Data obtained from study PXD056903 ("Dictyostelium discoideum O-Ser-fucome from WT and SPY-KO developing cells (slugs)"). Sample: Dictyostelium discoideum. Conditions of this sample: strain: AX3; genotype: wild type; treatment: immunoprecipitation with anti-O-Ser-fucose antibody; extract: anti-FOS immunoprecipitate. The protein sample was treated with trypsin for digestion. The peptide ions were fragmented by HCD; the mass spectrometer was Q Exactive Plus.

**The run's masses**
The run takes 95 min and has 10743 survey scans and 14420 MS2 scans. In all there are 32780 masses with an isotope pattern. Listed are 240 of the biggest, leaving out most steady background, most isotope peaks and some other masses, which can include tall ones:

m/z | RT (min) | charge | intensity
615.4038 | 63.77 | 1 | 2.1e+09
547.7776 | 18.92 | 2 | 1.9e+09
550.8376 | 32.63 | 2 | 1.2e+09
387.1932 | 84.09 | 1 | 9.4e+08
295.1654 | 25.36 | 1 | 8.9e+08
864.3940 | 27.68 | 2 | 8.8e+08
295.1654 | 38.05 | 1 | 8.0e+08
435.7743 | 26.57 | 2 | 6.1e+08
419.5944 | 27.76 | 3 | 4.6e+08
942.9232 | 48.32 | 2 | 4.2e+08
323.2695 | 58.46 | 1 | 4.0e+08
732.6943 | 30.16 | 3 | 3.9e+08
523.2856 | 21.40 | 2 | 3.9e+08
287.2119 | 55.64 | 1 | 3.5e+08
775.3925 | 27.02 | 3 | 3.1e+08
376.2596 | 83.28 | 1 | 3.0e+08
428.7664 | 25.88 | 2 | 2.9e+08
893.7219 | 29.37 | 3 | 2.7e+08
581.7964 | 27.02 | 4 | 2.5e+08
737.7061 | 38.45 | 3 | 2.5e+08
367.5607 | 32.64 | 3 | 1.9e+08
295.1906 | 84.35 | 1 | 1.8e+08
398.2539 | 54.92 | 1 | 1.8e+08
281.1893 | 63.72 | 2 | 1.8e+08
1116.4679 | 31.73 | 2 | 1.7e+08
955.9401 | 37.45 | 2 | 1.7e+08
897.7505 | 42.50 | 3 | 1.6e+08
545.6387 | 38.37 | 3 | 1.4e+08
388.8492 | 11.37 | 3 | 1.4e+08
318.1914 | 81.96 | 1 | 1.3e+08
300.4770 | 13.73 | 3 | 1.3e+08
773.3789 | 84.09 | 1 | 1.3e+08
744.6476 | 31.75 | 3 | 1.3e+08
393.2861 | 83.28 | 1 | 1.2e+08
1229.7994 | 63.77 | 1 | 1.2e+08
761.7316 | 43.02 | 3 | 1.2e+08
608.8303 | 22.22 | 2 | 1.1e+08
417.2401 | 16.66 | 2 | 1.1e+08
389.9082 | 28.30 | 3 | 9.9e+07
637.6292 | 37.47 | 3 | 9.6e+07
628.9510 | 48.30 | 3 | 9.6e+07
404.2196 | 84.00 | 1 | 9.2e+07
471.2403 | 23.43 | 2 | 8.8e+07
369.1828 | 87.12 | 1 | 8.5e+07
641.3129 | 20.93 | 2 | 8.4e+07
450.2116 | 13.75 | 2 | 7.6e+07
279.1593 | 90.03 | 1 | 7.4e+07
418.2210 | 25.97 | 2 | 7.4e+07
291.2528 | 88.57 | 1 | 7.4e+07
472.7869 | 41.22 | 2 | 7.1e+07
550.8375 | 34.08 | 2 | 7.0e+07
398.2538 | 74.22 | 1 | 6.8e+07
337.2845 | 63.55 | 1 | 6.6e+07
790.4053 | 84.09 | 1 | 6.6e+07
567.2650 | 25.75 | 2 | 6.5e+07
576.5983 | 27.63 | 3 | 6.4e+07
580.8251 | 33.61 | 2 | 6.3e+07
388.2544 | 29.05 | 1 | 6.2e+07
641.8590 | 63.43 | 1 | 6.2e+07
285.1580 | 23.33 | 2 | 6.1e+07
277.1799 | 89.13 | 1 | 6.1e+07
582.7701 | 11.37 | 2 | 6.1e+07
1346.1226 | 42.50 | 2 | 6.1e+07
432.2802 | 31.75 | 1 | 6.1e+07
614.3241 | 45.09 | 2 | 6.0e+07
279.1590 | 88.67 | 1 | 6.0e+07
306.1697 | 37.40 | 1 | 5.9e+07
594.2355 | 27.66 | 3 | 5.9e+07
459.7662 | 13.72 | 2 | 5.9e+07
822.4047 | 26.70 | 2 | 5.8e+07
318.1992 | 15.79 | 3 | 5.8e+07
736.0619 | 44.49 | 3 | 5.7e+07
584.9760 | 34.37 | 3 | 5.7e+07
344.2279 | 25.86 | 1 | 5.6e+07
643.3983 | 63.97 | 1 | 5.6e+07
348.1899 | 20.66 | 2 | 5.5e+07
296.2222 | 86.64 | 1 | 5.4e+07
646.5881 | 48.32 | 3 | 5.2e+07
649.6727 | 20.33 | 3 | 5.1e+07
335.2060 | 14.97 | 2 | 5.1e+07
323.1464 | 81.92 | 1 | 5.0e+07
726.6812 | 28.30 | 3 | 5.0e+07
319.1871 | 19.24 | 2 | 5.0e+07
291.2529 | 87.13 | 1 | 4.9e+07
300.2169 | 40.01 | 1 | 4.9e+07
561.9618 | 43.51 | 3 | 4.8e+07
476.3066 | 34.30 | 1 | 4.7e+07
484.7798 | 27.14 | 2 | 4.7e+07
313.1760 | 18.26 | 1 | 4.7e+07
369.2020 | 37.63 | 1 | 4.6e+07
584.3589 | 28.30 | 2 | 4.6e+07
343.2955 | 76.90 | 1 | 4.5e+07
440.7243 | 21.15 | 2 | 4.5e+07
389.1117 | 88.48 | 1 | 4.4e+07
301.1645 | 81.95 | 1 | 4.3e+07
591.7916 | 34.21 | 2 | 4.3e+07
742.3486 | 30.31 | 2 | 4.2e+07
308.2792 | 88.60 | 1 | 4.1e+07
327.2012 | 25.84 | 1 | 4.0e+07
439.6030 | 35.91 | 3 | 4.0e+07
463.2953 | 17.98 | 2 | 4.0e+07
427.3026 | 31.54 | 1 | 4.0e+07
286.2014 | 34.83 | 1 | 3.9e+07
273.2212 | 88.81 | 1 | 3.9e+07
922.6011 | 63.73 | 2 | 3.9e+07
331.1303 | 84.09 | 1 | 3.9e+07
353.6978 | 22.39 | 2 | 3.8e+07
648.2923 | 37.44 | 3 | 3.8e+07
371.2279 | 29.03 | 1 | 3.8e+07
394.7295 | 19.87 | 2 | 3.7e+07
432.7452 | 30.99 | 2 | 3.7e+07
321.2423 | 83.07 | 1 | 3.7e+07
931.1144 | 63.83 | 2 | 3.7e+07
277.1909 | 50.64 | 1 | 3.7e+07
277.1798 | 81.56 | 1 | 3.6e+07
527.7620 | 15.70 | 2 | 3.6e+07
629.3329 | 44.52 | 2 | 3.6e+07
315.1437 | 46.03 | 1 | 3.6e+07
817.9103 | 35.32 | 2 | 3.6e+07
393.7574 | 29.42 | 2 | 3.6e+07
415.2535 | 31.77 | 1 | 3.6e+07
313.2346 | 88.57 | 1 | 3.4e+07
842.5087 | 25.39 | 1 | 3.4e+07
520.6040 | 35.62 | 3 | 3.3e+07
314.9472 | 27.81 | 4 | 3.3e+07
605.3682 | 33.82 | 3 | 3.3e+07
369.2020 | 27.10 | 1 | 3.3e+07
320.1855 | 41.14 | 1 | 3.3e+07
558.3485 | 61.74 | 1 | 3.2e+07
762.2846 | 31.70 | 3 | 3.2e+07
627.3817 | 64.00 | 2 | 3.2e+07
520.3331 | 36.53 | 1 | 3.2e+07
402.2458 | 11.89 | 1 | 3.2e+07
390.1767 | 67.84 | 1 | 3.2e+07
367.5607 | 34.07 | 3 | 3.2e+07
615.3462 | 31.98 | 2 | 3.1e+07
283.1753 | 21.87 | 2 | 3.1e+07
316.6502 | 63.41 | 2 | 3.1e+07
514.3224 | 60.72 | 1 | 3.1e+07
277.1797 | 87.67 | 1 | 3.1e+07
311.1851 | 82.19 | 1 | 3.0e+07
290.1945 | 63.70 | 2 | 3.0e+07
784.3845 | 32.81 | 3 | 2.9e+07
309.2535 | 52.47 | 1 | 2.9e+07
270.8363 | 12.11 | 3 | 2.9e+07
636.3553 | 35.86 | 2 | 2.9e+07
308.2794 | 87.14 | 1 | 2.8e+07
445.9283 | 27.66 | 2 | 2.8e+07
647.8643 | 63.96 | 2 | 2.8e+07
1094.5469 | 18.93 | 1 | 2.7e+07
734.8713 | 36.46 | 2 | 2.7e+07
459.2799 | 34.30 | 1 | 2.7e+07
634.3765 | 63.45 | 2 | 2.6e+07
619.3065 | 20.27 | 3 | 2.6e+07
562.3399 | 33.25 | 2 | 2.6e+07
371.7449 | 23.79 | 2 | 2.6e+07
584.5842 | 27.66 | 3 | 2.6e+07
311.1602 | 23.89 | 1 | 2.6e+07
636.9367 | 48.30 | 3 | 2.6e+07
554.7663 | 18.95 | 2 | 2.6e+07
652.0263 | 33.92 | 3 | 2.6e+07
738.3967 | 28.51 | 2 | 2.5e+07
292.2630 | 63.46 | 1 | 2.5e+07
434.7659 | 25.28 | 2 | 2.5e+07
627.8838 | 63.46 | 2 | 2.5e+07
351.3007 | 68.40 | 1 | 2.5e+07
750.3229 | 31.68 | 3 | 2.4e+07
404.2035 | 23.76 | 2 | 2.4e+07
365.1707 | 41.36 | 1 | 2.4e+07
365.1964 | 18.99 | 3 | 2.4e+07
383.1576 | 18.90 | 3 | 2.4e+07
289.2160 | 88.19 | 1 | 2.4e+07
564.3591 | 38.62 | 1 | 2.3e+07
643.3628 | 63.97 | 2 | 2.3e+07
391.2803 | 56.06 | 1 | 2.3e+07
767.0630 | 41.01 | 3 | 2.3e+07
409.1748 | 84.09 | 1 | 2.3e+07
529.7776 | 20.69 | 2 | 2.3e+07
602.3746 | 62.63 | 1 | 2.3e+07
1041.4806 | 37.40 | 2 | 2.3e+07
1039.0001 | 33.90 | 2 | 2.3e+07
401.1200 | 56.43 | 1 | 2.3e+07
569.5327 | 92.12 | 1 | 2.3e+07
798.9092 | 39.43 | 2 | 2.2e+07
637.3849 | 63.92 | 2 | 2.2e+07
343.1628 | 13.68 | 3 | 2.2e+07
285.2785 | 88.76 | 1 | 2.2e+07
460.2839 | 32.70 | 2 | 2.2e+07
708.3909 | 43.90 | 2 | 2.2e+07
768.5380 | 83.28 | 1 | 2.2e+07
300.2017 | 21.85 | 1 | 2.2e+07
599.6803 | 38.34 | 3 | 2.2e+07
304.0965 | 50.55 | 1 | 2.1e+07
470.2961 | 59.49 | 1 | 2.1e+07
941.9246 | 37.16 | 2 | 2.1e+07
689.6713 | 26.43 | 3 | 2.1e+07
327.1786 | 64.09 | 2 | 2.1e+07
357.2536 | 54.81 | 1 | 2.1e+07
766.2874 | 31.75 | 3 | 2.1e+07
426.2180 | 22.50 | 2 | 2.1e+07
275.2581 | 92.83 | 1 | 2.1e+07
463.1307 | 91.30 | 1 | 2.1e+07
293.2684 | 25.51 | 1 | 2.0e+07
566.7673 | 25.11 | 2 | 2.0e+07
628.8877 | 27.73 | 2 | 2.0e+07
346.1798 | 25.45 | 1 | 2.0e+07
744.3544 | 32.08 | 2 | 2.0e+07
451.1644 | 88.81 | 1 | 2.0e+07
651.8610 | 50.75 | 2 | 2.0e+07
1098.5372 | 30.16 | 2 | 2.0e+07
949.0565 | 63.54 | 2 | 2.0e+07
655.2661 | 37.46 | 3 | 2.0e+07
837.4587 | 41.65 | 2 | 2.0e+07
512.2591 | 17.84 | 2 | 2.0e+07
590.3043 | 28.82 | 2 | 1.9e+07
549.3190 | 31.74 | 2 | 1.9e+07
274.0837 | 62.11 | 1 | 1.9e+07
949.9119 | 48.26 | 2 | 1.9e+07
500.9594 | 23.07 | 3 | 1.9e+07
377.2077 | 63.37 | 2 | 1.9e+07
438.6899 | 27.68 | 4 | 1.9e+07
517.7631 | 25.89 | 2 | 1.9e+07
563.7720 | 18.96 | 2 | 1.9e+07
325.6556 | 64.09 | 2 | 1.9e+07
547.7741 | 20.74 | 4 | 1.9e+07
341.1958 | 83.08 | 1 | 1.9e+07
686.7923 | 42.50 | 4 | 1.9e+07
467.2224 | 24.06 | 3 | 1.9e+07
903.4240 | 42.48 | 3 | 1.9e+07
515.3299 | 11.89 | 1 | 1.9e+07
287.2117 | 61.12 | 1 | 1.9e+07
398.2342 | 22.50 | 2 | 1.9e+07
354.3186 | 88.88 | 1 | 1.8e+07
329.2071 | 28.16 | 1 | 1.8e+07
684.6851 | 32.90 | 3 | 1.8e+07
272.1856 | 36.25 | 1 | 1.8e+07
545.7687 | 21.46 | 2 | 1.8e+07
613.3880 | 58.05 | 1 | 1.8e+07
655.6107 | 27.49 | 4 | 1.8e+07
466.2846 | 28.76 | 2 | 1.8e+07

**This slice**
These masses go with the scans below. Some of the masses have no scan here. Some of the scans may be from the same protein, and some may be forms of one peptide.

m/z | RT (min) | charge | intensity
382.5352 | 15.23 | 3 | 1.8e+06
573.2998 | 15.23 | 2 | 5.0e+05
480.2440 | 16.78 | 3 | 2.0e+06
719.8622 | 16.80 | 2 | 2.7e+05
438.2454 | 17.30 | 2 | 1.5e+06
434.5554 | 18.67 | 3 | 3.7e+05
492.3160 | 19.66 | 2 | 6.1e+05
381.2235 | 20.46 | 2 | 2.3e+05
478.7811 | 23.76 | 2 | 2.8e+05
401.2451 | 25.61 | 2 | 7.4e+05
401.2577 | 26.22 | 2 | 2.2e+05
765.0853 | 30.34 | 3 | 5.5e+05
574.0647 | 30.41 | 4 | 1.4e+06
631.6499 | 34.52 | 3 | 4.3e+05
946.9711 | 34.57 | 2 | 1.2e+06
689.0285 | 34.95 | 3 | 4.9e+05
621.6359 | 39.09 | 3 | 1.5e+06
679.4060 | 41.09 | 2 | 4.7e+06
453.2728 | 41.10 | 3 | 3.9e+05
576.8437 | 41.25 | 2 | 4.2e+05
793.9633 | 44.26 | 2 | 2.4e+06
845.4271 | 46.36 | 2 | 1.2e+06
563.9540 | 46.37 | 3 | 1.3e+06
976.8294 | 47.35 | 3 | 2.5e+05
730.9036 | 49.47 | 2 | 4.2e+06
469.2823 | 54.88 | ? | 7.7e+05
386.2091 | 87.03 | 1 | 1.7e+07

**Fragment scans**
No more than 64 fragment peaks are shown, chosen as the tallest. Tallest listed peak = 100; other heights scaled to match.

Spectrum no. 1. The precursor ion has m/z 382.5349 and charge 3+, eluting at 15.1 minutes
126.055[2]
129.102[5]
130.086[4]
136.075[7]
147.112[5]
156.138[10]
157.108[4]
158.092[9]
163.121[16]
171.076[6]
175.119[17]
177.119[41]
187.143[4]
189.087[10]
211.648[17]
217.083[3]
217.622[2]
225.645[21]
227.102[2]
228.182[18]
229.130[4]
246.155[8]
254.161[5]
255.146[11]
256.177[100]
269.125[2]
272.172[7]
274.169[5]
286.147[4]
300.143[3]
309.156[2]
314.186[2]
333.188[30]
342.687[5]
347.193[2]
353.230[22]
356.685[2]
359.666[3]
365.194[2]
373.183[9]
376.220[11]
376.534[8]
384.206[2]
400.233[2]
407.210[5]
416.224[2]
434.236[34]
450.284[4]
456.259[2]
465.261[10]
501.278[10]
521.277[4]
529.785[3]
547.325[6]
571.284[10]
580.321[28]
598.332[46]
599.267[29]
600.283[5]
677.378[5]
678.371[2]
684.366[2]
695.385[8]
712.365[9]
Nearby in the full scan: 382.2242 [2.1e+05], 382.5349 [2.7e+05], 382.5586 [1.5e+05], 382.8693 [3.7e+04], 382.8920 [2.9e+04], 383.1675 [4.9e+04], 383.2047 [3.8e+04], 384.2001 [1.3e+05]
Best match: SERPELTSAR
Certainty: very high, 99%
Fragment matches: 157.108 y1-H2O, 158.092 y1-NH3, 175.119 y1, 189.087 a2, 217.083 b2, 217.622 y4²⁺, 229.130 y2-NH3, 246.155 y2, 274.169 y5²⁺, 300.143 b5²⁺, 333.188 y3, 356.685 b6²⁺, 373.183 b3, 376.534 p-H2O³⁺, 407.210 b7²⁺, 416.224 y4-H2O, 434.236 y4, 456.259 y8-H2O²⁺, 465.261 y8²⁺, 521.277 y9-NH3²⁺, 529.785 y9²⁺, 547.325 y5, 684.366 a6, 712.365 b6
Looks chimeric with: RVPPPPTQPR/3 at m/z 382.22, with 256.177 b2, 272.172 y2, 353.230 b3, 400.233 y3, 450.284 b4, 501.278 y4, 598.332 y5, 695.385 y6

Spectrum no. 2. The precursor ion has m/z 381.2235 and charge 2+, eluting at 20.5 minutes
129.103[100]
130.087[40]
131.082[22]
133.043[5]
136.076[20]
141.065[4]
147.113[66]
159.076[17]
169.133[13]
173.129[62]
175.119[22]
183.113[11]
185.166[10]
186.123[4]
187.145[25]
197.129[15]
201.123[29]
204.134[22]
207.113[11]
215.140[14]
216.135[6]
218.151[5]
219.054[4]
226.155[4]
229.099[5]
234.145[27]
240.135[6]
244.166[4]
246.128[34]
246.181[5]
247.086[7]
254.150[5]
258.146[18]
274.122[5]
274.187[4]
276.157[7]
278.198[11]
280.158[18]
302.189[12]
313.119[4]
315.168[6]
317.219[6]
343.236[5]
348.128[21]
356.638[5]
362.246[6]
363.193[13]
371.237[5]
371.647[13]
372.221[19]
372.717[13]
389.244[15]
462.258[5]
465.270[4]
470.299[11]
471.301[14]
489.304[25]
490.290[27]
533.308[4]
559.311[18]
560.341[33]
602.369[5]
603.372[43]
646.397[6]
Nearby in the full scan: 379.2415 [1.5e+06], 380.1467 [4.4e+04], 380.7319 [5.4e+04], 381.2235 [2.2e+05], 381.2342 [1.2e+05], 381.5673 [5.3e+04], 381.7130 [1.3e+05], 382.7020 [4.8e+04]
Best match: GTLTLEK
Certainty: high, 85%
Fragment matches: 129.103 y1-H2O, 130.087 y1-NH3, 131.082 a2, 141.065 b2-H2O, 147.113 y1, 159.076 b2, 244.166 a3, 254.150 b3-H2O, 258.146 y2-H2O, 276.157 y2, 302.189 y5²⁺, 372.221 p-H2O²⁺, 372.717 p-NH3²⁺, 389.244 y3, 490.290 y4, 603.372 y5

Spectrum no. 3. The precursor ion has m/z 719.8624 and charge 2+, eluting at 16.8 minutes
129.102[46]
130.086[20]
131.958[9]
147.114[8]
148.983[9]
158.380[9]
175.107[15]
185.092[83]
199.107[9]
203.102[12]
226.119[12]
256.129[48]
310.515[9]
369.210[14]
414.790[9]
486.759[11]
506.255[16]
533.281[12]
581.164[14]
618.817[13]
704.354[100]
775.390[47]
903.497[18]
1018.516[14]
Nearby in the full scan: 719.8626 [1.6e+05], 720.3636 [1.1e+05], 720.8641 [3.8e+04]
Best match: TTAFDKAPTSGGSAK
Certainty: very high, 99%
Fragment matches: 129.102 y1-H2O, 130.086 y1-NH3, 147.114 y1, 175.107 a2, 185.092 b2-H2O, 199.107 internal PT, 203.102 b2, 256.129 b3-H2O, 506.255 y6, 618.817 y13²⁺, 704.354 y8, 775.390 y9, 903.497 y10, 1018.516 y11

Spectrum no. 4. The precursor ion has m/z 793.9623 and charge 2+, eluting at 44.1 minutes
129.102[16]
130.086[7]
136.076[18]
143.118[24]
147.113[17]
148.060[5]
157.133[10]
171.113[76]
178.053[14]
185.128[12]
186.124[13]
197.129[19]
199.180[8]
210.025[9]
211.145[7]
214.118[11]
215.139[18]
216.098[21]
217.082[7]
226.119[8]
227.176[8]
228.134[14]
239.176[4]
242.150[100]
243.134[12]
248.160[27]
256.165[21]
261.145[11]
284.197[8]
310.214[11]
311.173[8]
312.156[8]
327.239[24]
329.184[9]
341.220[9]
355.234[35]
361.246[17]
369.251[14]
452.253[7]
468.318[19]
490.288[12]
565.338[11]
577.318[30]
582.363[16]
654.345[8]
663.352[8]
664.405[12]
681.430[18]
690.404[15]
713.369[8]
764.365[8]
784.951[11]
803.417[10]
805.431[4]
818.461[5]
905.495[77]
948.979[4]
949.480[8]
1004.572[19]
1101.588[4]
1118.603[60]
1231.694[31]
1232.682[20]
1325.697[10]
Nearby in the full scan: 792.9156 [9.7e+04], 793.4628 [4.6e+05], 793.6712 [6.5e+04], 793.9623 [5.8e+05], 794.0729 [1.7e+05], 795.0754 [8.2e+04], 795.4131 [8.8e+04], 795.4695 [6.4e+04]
Best match: VAALLNVSQISEITK at M+1
Certainty: very high, 99%
Fragment matches: 129.102 y1-H2O, 130.086 y1-NH3, 143.118 a2, 147.113 y1, 157.133 internal AL-CO, 171.113 b2, 185.128 internal AL, 186.124 internal NV-CO, 197.129 internal IT-H2O, 199.180 internal LL-CO, 214.118 internal NV, 215.139 internal IT, 216.098 internal SQ, 217.082 internal SE, 227.176 internal LL, 228.134 internal LN, 242.150 b3, 243.134 internal EI, 248.160 y2, 256.165 internal AAL, 311.173 internal SQI-H2O, 327.239 a4, 329.184 internal SQI, 341.220 internal LLN, 355.234 b4, 361.246 y3, 369.251 internal AALL, 468.318 b5, 490.288 y4, 565.338 b6-NH3, 577.318 y5, 582.363 b6, 664.405 b7-NH3, 681.430 b7, 690.404 y6, 784.951 p-NH3²⁺, 818.461 y7, 905.495 y8, 1004.572 y9, 1101.588 y10-NH3, 1118.603 y10, 1231.694 y11

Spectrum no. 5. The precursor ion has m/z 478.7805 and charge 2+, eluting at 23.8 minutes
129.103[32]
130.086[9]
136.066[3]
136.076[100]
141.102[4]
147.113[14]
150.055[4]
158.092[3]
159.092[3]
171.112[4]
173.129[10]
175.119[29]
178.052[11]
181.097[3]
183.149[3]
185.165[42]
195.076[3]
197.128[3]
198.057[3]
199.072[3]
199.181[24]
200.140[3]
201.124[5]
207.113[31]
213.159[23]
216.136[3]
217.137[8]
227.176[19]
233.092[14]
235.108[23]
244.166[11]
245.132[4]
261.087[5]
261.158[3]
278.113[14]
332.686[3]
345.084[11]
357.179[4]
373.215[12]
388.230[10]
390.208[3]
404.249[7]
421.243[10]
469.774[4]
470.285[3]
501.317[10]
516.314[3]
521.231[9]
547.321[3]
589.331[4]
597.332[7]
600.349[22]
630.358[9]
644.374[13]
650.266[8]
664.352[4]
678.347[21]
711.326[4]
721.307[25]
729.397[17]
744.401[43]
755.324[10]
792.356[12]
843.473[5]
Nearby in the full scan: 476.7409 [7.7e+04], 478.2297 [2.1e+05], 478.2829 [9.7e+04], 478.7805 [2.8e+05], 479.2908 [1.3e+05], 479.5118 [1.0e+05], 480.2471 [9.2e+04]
Best match: LVNEIVNR
Certainty: very high, 99%
Fragment matches: 158.092 y1-NH3, 175.119 y1, 185.165 a2, 213.159 b2, 357.179 internal NEI, 388.230 y3, 469.774 p-H2O²⁺, 501.317 y4, 630.358 y5, 744.401 y6, 843.473 y7

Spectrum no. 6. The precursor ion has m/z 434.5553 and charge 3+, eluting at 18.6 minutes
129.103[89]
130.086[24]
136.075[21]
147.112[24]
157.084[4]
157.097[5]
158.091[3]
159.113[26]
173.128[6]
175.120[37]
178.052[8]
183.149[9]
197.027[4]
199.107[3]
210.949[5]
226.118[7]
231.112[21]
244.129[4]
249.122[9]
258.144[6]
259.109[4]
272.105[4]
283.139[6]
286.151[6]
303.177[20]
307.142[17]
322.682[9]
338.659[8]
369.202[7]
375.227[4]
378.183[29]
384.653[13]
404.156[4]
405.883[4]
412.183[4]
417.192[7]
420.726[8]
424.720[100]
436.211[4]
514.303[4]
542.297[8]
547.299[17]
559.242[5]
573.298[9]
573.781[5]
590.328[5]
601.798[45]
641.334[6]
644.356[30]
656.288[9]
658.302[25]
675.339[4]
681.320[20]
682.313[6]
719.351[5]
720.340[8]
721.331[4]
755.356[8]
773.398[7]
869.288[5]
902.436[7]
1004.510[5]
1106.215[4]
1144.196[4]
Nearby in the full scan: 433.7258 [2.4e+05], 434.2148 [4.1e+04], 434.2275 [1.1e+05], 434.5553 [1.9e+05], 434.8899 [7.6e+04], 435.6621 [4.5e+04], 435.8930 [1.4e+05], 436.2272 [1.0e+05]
Best match: VGDKEEPIMQR
Certainty: very high, 99%
Fragment matches: 129.103 a2, 157.097 b2, 158.091 y1-NH3, 175.120 y1, 244.129 a3, 258.144 internal KE, 286.151 y2-NH3, 303.177 y2, 322.682 y5²⁺, 378.183 b7²⁺, 417.192 y3-NH3, 547.299 y4, 601.798 y10²⁺, 644.356 y5, 658.302 b6, 755.356 b7, 773.398 y6, 902.436 y7

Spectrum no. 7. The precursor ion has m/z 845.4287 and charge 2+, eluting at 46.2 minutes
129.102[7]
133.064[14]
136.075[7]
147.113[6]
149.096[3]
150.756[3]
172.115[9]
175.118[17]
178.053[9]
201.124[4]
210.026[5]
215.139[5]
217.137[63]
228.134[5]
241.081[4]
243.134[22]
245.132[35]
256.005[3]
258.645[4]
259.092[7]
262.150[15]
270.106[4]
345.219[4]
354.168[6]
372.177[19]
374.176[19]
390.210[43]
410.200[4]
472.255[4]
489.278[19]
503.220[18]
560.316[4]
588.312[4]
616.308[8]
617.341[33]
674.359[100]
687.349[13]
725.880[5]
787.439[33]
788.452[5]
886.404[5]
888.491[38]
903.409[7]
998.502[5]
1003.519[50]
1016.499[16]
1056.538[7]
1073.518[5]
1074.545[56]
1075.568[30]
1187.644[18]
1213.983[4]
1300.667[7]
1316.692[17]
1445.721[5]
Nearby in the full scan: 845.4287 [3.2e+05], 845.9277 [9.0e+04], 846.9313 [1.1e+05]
Best match: MLEELADTLGGAVGASR
Certainty: very high, 99%
Fragment matches: 175.118 y1, 215.139 internal TL, 217.137 a2, 228.134 internal LGG, 241.081 internal EE-H2O, 243.134 internal LE, 245.132 b2, 259.092 internal EE, 262.150 y2, 354.168 internal LEE-H2O, 372.177 internal LEE, 374.176 b3, 390.210 y4, 472.255 y5-NH3, 489.278 y5, 503.220 b4, 560.316 y6, 588.312 a5, 616.308 b5, 617.341 y7, 674.359 y8, 687.349 b6, 787.439 y9, 888.491 y10, 903.409 b8, 998.502 b9-H2O, 1003.519 y11, 1016.499 b9, 1056.538 y12-H2O, 1073.518 b10, 1074.545 y12, 1187.644 y13, 1300.667 b13, 1316.692 y14, 1445.721 y15

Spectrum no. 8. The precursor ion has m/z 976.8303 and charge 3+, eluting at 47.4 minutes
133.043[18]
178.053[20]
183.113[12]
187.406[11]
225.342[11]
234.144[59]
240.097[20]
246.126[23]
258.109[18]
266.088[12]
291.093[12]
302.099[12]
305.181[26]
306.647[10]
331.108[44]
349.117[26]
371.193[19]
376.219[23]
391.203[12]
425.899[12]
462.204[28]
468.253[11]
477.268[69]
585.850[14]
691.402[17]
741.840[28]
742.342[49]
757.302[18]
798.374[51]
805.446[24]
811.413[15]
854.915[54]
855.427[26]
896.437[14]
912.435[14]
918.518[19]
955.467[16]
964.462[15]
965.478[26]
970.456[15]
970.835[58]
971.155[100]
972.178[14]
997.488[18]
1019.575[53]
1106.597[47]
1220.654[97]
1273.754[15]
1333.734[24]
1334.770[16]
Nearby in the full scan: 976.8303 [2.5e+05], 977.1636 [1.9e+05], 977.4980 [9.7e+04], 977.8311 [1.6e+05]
Best match: STC[Carbamidomethyl]LVIAEHDNNQLLNSTLNTITAASK
Certainty: very high, 99%
Fragment matches: 133.043 imm C(cam), 234.144 y2, 305.181 y3, 331.108 b3-H2O, 349.117 b3, 376.219 y4, 462.204 b4, 477.268 y5, 691.402 y7, 741.840 b13²⁺, 742.342 b13²⁺ isotope, 798.374 b14²⁺, 805.446 y8, 854.915 b15²⁺, 918.518 y9, 955.467 b17²⁺, 970.835 p-H2O³⁺, 971.155 p-NH3³⁺, 1019.575 y10, 1106.597 y11, 1220.654 y12, 1333.734 y13

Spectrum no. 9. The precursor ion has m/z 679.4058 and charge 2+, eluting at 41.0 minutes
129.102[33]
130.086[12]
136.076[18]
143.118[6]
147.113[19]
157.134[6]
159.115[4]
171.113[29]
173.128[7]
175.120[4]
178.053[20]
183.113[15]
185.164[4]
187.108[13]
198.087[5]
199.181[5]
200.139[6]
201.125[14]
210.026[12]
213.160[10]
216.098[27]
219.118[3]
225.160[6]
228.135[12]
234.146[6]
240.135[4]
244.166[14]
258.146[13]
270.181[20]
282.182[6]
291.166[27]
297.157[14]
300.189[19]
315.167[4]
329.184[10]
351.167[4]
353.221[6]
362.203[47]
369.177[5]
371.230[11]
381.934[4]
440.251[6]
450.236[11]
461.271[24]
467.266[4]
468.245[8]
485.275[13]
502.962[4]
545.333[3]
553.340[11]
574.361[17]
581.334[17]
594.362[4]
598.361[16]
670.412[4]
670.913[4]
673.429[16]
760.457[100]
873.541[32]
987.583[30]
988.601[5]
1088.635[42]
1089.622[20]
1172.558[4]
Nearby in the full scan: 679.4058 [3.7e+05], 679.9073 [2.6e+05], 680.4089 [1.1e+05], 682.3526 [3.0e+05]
Best match: LGVTNISVLVAGSK
Certainty: very high, 99%
Fragment matches: 129.102 y1-H2O, 130.086 y1-NH3, 143.118 a2, 147.113 y1, 159.115 internal SV-CO, 171.113 b2, 173.128 internal VT-CO, 183.113 internal VT-H2O, 185.164 internal VL-CO, 187.108 internal SV, 198.087 internal TN-H2O, 200.139 internal NI-CO, 201.125 internal VT, 213.160 internal VL, 216.098 internal TN, 228.135 internal NI, 234.146 y2, 240.135 internal GVT-H2O, 258.146 internal GVT, 270.181 b3, 291.166 y3, 297.157 internal VTN-H2O, 315.167 internal VTN, 329.184 internal TNI, 353.221 b4-H2O, 362.203 y4, 371.230 b4, 461.271 y5, 467.266 b5-H2O, 468.245 b5-NH3, 485.275 b5, 574.361 y6, 581.334 b6-NH3, 594.362 y12²⁺, 598.361 b6, 670.412 p-H2O²⁺, 670.913 p-H2O²⁺ isotope, 673.429 y7, 760.457 y8, 873.541 y9, 987.583 y10, 1088.635 y11

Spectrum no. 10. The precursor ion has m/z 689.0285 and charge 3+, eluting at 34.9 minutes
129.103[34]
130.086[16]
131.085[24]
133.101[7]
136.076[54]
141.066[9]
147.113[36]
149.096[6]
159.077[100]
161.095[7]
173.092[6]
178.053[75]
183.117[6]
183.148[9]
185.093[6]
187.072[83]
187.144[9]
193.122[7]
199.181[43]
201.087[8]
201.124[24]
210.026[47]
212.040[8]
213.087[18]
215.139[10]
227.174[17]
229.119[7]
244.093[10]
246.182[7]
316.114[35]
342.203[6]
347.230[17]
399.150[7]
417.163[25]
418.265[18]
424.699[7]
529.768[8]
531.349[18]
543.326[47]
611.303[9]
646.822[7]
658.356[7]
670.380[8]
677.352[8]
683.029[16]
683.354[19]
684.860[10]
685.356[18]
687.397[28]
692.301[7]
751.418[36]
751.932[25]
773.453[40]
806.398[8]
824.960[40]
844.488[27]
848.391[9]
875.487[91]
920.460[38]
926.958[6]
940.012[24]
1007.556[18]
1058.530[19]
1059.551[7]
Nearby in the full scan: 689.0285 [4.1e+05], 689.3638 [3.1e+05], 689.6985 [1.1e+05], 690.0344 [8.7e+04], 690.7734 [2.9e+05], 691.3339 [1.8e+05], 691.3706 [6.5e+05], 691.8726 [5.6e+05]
Best match: DAETFQRPIYAGNAIATVK
Certainty: very high, 99%
Fragment matches: 129.103 y1-H2O, 130.086 y1-NH3, 136.076 imm Y, 147.113 y1, 159.077 a2, 173.092 internal AT, 187.072 b2, 201.087 internal AE, 201.124 y4-NH3²⁺, 246.182 y2, 316.114 b3, 347.230 y3, 399.150 b4-H2O, 417.163 b4, 418.265 y4, 424.699 b7²⁺, 529.768 b9²⁺, 531.349 y5, 611.303 b10²⁺, 646.822 b11²⁺, 683.029 p-H2O³⁺, 683.354 p-NH3³⁺, 687.397 y13²⁺, 773.453 y8, 824.960 y15²⁺, 844.488 y9, 848.391 b7, 875.487 y16²⁺, 940.012 y17²⁺, 1007.556 y10, 1058.530 b9

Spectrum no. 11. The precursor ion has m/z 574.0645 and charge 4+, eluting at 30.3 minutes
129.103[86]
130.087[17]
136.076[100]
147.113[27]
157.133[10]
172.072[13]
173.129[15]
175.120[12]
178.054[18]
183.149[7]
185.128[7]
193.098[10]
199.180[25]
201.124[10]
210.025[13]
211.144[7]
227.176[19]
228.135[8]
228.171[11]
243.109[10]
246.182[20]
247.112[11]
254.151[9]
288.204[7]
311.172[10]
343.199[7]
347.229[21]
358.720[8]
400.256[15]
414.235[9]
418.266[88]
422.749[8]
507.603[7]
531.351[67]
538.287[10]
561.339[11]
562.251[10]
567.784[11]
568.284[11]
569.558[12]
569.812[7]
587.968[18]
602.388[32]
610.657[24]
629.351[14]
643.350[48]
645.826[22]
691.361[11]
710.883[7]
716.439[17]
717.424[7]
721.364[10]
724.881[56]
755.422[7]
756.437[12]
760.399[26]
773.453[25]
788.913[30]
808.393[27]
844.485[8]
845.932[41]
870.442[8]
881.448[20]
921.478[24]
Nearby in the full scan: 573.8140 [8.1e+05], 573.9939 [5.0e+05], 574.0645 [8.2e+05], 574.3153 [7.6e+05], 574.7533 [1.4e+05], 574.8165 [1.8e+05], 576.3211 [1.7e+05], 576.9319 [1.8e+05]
Best match: VKDAETFQRPIYAGNAIATVK at M+1
Certainty: very high, 99%
Fragment matches: 129.103 y1-H2O, 130.087 y1-NH3, 136.076 imm Y, 147.113 y1, 157.133 internal AI-CO, 172.072 internal GN, 185.128 internal AI, 201.124 y4-NH3²⁺, 211.144 b2-NH3, 228.171 b2, 243.109 internal AGN, 246.182 y2, 343.199 b3, 347.229 y3, 358.720 y7²⁺, 400.256 y4-H2O, 414.235 b4, 418.266 y4, 422.749 y9²⁺, 531.351 y5, 538.287 b9²⁺, 569.558 p-NH3⁴⁺, 569.812 p-NH3⁴⁺ isotope, 587.968 b16³⁺, 602.388 y6, 643.350 b11²⁺, 724.881 b12²⁺, 760.399 b13²⁺, 773.453 y8, 788.913 b14²⁺, 844.485 y9, 845.932 b15²⁺, 881.448 b16²⁺

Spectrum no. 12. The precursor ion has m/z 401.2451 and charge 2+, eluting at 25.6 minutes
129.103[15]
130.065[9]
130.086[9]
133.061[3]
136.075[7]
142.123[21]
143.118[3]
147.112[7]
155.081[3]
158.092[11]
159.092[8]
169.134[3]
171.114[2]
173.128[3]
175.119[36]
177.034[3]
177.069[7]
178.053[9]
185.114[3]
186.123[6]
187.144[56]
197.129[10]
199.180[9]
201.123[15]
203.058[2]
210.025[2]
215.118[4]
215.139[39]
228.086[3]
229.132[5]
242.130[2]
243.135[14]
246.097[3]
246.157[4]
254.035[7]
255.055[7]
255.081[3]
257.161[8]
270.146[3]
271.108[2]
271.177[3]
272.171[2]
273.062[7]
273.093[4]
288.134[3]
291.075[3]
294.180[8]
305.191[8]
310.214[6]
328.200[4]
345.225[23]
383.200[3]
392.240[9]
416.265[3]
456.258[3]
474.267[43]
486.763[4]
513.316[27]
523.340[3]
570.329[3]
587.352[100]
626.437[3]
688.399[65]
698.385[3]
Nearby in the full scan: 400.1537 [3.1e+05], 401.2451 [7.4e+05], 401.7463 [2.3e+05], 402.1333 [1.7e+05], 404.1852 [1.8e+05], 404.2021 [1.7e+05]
Best match: ITIEVAR
Certainty: high, 95%
Fragment matches: 143.118 internal VA-CO, 158.092 y1-NH3, 171.114 internal VA, 175.119 y1, 187.144 a2, 197.129 b2-H2O, 215.139 b2, 229.132 y2-NH3, 243.135 internal IE, 246.157 y2, 294.180 y5²⁺, 310.214 b3-H2O, 328.200 y3-NH3, 345.225 y3, 392.240 p-H2O²⁺, 456.258 y4-H2O, 474.267 y4, 570.329 y5-NH3, 587.352 y5, 688.399 y6

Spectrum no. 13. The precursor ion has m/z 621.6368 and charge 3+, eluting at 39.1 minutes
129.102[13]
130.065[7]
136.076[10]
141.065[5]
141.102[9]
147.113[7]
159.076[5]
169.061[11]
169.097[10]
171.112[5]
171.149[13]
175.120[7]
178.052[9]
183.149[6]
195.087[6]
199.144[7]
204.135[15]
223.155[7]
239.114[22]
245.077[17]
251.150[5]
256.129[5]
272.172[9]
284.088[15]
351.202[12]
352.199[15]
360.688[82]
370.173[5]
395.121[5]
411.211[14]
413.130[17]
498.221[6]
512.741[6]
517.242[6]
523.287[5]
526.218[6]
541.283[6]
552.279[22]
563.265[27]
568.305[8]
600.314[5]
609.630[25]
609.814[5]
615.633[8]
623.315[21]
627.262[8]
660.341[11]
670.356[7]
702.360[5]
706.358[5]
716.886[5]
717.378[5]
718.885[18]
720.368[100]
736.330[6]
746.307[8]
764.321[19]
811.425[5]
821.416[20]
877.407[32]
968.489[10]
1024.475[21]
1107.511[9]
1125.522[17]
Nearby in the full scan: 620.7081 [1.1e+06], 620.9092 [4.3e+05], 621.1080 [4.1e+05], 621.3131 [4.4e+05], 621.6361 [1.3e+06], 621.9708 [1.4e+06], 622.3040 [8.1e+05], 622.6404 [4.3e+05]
Best match: EGDEITHIFTPASNFGK
Certainty: very high, 99%
Fragment matches: 129.102 y1-H2O, 141.102 internal PA-CO, 147.113 y1, 159.076 a2, 169.061 b2-H2O, 169.097 internal PA, 204.135 y2, 223.155 internal HI-CO, 239.114 internal TH, 245.077 internal DE, 251.150 internal HI, 256.129 internal PAS, 284.088 b3-H2O, 351.202 y3, 352.199 internal ITH, 360.688 y7²⁺, 370.173 internal PASN, 411.211 y8²⁺, 413.130 b4-H2O, 512.741 b9-H2O²⁺, 517.242 internal PASNF, 526.218 b5-H2O, 541.283 y10²⁺, 552.279 y5, 563.265 b10-H2O²⁺, 609.814 y11²⁺, 615.633 p-H2O³⁺, 623.315 y6, 627.262 b6-H2O, 660.341 y12²⁺, 702.360 y7-H2O, 716.886 y13²⁺, 720.368 y7, 764.321 b7-H2O, 821.416 y8, 877.407 b8-H2O, 968.489 y9, 1024.475 b9-H2O, 1125.522 b10-H2O

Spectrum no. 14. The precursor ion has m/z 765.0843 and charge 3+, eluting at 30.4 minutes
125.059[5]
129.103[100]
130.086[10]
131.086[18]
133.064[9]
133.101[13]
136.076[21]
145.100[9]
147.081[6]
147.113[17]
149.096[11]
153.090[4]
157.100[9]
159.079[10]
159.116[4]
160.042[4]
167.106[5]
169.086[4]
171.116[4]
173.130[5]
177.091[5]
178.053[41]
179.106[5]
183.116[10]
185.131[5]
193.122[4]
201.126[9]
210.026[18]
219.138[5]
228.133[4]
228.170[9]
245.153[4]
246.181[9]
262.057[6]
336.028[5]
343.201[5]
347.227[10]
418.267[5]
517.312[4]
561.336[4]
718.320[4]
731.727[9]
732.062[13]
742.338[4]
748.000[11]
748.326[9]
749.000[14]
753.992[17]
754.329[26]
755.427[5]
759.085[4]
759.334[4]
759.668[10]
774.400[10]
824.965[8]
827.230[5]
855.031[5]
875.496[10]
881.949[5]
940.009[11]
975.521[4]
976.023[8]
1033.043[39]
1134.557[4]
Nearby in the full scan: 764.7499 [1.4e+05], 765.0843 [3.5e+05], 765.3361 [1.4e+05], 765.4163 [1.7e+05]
Best match: VKDAETFQRPIYAGNAIATVK at M+1
Certainty: high, 90%
Fragment matches: 129.103 y1-H2O, 130.086 y1-NH3, 136.076 imm Y, 147.113 y1, 201.126 y4-NH3²⁺, 228.170 b2, 246.181 y2, 343.201 b3, 347.227 y3, 418.267 y4, 731.727 y20³⁺, 732.062 y20³⁺ isotope, 759.085 p-NH3³⁺, 824.965 y15²⁺, 875.496 y16²⁺, 940.009 y17²⁺, 975.521 y18²⁺, 976.023 y18²⁺ isotope, 1033.043 y19²⁺

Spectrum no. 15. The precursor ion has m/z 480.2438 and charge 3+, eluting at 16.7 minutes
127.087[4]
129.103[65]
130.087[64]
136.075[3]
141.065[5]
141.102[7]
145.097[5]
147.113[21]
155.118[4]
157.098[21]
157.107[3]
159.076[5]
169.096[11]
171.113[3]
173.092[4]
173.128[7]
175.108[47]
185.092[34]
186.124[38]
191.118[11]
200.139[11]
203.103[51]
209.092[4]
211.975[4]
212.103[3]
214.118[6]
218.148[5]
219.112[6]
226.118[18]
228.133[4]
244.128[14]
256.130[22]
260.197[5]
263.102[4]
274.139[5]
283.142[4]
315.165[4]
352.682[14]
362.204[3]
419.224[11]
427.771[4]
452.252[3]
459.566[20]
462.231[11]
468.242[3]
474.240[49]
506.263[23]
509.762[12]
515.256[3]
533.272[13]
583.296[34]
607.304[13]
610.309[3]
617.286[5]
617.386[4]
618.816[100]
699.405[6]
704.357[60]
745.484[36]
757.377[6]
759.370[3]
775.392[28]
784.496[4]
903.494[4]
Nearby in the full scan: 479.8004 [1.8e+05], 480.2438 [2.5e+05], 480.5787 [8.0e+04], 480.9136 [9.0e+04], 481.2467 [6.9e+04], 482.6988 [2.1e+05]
The same neutral mass as scan 3, at another charge and at about the same time. The peaks in common include scan 3's b2, y1, y6, y8, y9, y10 and y13²⁺.
Best match: TTAFDKAPTSGGSAK
Certainty: very high, 99%
Fragment matches: 129.103 y1-H2O, 130.087 y1-NH3, 141.065 internal SA-H2O, 141.102 internal AP-CO, 147.113 y1, 159.076 internal SA, 169.096 internal AP, 173.092 y4-NH3²⁺, 175.108 a2, 185.092 b2-H2O, 191.118 internal AF-CO, 200.139 y2-H2O, 203.103 b2, 218.148 y2, 219.112 internal AF, 244.128 internal DK, 256.130 b3-H2O, 263.102 internal FD, 274.139 b3, 315.165 internal DKA, 352.682 y8²⁺, 362.204 y4, 419.224 y5, 452.252 y10²⁺, 462.231 internal AFDK, 474.240 p-H2O³⁺, 506.263 y6, 509.762 y11²⁺, 583.296 y12²⁺, 607.304 y7, 610.309 y13-NH3²⁺, 618.816 y13²⁺, 704.357 y8, 757.377 y9-H2O, 775.392 y9, 903.494 y10

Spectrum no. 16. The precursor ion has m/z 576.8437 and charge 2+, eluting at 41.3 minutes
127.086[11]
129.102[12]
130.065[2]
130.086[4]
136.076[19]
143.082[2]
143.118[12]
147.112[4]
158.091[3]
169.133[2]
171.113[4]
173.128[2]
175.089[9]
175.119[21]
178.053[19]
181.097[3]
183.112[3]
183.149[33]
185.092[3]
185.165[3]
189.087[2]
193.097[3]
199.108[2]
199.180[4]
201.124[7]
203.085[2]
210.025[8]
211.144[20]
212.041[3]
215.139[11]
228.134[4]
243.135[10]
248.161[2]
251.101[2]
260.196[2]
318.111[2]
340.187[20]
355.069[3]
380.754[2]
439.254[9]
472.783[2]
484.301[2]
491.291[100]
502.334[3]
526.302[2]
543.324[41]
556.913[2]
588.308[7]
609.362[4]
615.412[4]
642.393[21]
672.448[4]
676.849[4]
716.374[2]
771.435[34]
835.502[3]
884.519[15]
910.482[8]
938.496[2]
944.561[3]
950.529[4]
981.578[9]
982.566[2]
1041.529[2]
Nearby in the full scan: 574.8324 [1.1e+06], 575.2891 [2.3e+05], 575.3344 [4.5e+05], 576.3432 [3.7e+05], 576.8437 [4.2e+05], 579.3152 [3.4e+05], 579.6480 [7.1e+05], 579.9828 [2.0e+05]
Best match: GLPLEVPSLAR at M+1
Certainty: very high, 99%
Fragment matches: 143.118 a2, 158.091 y1-NH3, 171.113 b2, 173.128 internal SL-CO, 175.119 y1, 183.112 internal SL-H2O, 183.149 internal LP-CO, 185.092 internal PS, 201.124 internal SL, 211.144 internal LP, 215.139 internal LE-CO, 243.135 internal LE, 340.187 internal PLE, 439.254 internal PLEV, 491.291 y9²⁺, 526.302 y5-NH3, 543.324 y5, 609.362 b6, 642.393 y6, 771.435 y7, 884.519 y8, 981.578 y9

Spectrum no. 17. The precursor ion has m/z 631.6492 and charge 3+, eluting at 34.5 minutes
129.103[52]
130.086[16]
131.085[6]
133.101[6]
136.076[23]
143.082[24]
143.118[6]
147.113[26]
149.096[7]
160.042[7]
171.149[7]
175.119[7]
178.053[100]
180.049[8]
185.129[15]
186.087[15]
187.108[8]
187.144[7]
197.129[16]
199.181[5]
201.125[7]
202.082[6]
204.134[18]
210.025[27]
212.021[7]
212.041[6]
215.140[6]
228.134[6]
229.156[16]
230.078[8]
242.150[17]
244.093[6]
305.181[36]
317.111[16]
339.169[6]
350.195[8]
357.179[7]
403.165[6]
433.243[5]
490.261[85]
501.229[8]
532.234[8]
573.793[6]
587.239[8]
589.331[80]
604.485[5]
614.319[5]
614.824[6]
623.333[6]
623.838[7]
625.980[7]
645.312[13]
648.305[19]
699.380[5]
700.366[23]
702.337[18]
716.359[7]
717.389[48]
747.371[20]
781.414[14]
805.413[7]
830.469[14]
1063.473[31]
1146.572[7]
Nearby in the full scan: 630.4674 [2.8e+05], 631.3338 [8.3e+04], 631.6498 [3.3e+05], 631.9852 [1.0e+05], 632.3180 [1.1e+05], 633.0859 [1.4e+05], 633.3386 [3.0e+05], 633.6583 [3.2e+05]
Best match: AAVDSGFVSNDLQVGQTGK
Certainty: very high, 99%
Fragment matches: 129.103 y1-H2O, 130.086 y1-NH3, 143.082 b2, 147.113 y1, 186.087 internal GQ, 187.108 y2-NH3, 202.082 internal SN, 204.134 y2, 228.134 internal QV, 230.078 internal ND, 242.150 b3, 305.181 y3, 317.111 internal SND, 339.169 b4-H2O, 350.195 y7-H2O²⁺, 357.179 b4, 433.243 y4, 490.261 y5, 501.229 b6, 573.793 y11²⁺, 589.331 y6, 614.319 y12-H2O²⁺, 614.824 y12-H2O²⁺ isotope, 623.333 y12²⁺, 623.838 y12²⁺ isotope, 625.980 p-NH3³⁺, 648.305 b7, 699.380 y7-H2O, 700.366 y7-NH3, 716.359 y14-H2O²⁺, 717.389 y7, 747.371 b8, 830.469 y8, 1063.473 b11, 1146.572 y11

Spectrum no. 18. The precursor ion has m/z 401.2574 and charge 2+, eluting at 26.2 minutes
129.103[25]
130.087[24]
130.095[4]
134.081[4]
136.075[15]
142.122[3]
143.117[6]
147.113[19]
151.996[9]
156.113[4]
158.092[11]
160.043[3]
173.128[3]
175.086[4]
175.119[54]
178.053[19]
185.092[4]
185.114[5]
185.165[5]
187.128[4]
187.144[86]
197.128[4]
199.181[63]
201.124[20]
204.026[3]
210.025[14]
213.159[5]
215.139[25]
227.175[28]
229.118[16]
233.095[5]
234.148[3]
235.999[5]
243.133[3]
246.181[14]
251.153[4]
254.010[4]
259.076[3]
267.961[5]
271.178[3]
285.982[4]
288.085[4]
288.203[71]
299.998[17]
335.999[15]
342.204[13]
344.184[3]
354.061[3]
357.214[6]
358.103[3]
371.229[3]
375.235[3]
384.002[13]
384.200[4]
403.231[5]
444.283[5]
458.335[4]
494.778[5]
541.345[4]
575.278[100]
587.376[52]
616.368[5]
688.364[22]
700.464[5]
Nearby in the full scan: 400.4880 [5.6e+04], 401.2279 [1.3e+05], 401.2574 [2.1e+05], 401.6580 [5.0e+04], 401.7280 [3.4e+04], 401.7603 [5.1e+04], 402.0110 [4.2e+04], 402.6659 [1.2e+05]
Best match: TIDLLVK
Certainty: low, 50%
Not ruled out: TIEVIVK, very low, 10%
Fragment matches under the best match: 129.103 y1-H2O, 130.087 y1-NH3, 147.113 y1, 187.144 a2, 197.128 b2-H2O, 215.139 b2, 246.181 y2, 342.204 internal IDL, 587.376 y5, 700.464 y6

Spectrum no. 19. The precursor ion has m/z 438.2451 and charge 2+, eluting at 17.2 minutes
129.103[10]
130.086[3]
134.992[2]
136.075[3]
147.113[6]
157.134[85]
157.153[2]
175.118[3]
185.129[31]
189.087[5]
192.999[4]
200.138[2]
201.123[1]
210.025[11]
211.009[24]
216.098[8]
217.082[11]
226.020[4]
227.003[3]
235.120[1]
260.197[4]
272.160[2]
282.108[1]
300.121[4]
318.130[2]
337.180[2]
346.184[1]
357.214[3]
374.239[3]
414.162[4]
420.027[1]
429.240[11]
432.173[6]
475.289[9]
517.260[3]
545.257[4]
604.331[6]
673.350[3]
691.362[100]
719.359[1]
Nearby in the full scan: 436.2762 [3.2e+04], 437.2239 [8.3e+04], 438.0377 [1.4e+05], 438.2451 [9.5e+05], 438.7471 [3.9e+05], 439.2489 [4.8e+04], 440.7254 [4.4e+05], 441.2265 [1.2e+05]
Best match: AISETNIK
Certainty: very high, 99%
Fragment matches: 129.103 y1-H2O, 130.086 y1-NH3, 147.113 y1, 157.134 a2, 185.129 b2, 189.087 internal SE-CO, 201.123 internal IS, 216.098 internal TN, 217.082 internal SE, 260.197 y2, 272.160 b3, 300.121 internal SET-H2O, 318.130 internal SET, 337.180 y6-H2O²⁺, 346.184 y6²⁺, 357.214 y3-NH3, 374.239 y3, 429.240 p-H2O²⁺, 432.173 internal SETN, 475.289 y4, 604.331 y5, 673.350 y6-H2O, 691.362 y6

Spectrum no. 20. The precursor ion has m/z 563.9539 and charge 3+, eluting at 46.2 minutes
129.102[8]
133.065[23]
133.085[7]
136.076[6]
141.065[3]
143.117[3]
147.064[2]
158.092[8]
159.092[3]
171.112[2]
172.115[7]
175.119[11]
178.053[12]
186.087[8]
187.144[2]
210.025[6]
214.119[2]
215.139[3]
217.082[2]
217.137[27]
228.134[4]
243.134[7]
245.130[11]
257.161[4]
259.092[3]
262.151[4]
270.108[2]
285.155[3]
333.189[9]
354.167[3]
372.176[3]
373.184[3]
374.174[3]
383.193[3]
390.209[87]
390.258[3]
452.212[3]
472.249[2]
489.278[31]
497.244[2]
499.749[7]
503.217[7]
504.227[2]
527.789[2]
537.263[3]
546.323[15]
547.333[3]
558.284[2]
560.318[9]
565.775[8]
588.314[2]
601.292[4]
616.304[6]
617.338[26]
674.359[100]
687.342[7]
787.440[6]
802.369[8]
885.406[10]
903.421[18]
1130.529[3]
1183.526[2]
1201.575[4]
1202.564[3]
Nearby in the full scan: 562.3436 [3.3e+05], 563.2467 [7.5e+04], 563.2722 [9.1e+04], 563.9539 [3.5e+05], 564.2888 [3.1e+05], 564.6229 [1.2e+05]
Same neutral mass as scan 7, in a different charge state and at about the same time. Shared peaks include that scan's y1, y2, y4, y5, y6, y7, y8 and y9.
Best match: MLEELADTLGGAVGASR
Certainty: very high, 99%
Fragment matches: 143.117 internal LG-CO, 158.092 y1-NH3, 171.112 internal LG, 175.119 y1, 186.087 internal GGA, 187.144 internal TL-CO, 215.139 internal TL, 217.082 internal DT, 217.137 a2, 228.134 internal LGG, 243.134 internal LE, 245.130 b2, 259.092 internal EE, 262.151 y2, 285.155 internal GGAV, 333.189 y3, 354.167 internal LEE-H2O, 372.176 internal LEE, 373.184 y4-NH3, 374.174 b3, 390.209 y4, 472.249 y5-NH3, 489.278 y5, 503.217 b4, 558.284 p-NH3³⁺, 560.318 y6, 616.304 b5, 617.338 y7, 674.359 y8, 687.342 b6, 787.440 y9, 802.369 b7, 885.406 b8-H2O, 903.421 b8, 1130.529 b11, 1201.575 b12

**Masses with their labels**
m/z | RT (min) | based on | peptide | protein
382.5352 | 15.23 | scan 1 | SERPELTSAR | etfa
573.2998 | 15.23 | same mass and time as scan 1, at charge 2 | SERPELTSAR | etfa
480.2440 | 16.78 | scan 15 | TTAFDKAPTSGGSAK | etfa
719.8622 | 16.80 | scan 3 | TTAFDKAPTSGGSAK | etfa
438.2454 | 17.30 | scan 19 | AISETNIK | etfa
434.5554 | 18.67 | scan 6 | VGDKEEPIMQR | vatA
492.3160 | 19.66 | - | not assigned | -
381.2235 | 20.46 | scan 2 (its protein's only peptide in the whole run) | GTLTLEK | Osmotically inducible family protein (Q55EI4) (rests on one peptide)
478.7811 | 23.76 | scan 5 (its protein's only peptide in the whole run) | LVNEIVNR | abpD (rests on one peptide)
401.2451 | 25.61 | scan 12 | ITIEVAR | vatA
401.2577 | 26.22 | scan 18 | TIDLLVK (uncertain) | -
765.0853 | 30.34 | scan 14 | VKDAETFQRPIYAGNAIATVK at M+1 | etfa
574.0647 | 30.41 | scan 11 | VKDAETFQRPIYAGNAIATVK at M+1 | etfa
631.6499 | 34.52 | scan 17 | AAVDSGFVSNDLQVGQTGK | etfa
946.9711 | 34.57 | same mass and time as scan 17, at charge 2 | AAVDSGFVSNDLQVGQTGK | etfa
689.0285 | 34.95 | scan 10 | DAETFQRPIYAGNAIATVK | etfa
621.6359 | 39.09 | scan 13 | EGDEITHIFTPASNFGK | etfa
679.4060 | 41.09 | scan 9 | LGVTNISVLVAGSK | etfa
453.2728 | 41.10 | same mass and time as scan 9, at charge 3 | LGVTNISVLVAGSK | etfa
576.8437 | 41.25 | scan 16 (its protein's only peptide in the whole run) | GLPLEVPSLAR at M+1 | Osmotically inducible family protein (Q55EI4) (rests on one peptide)
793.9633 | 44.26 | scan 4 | VAALLNVSQISEITK at M+1 | etfa
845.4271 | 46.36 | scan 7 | MLEELADTLGGAVGASR | etfa
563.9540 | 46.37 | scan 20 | MLEELADTLGGAVGASR | etfa
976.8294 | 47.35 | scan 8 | STC[Carbamidomethyl]LVIAEHDNNQLLNSTLNTITAASK | etfa
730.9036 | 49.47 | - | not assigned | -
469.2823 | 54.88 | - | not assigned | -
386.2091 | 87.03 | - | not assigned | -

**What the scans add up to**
- Scans 1, 3, 4, 7, 8, 9, 10, 11, 13, 14, 15, 17, 19 and 20: 11 peptides of Electron transfer flavoprotein subunit alpha, mitochondrial (etfa, Q54FD7). These scans cover residues 27-67, 114-130, 136-171, 183-197, 212-219, 228-237 and 254-289 of its 355 residues.
- Scans 2 and 16: 2 peptides of Osmotically inducible family protein (DDB_G0268884, Q55EI4). These scans cover residues 36-46 and 94-100 of its 156 residues.
- Scans 6 and 12: 2 peptides of V-type proton ATPase catalytic subunit A (vatA, P54647). These scans cover residues 299-309 and 508-514 of its 618 residues.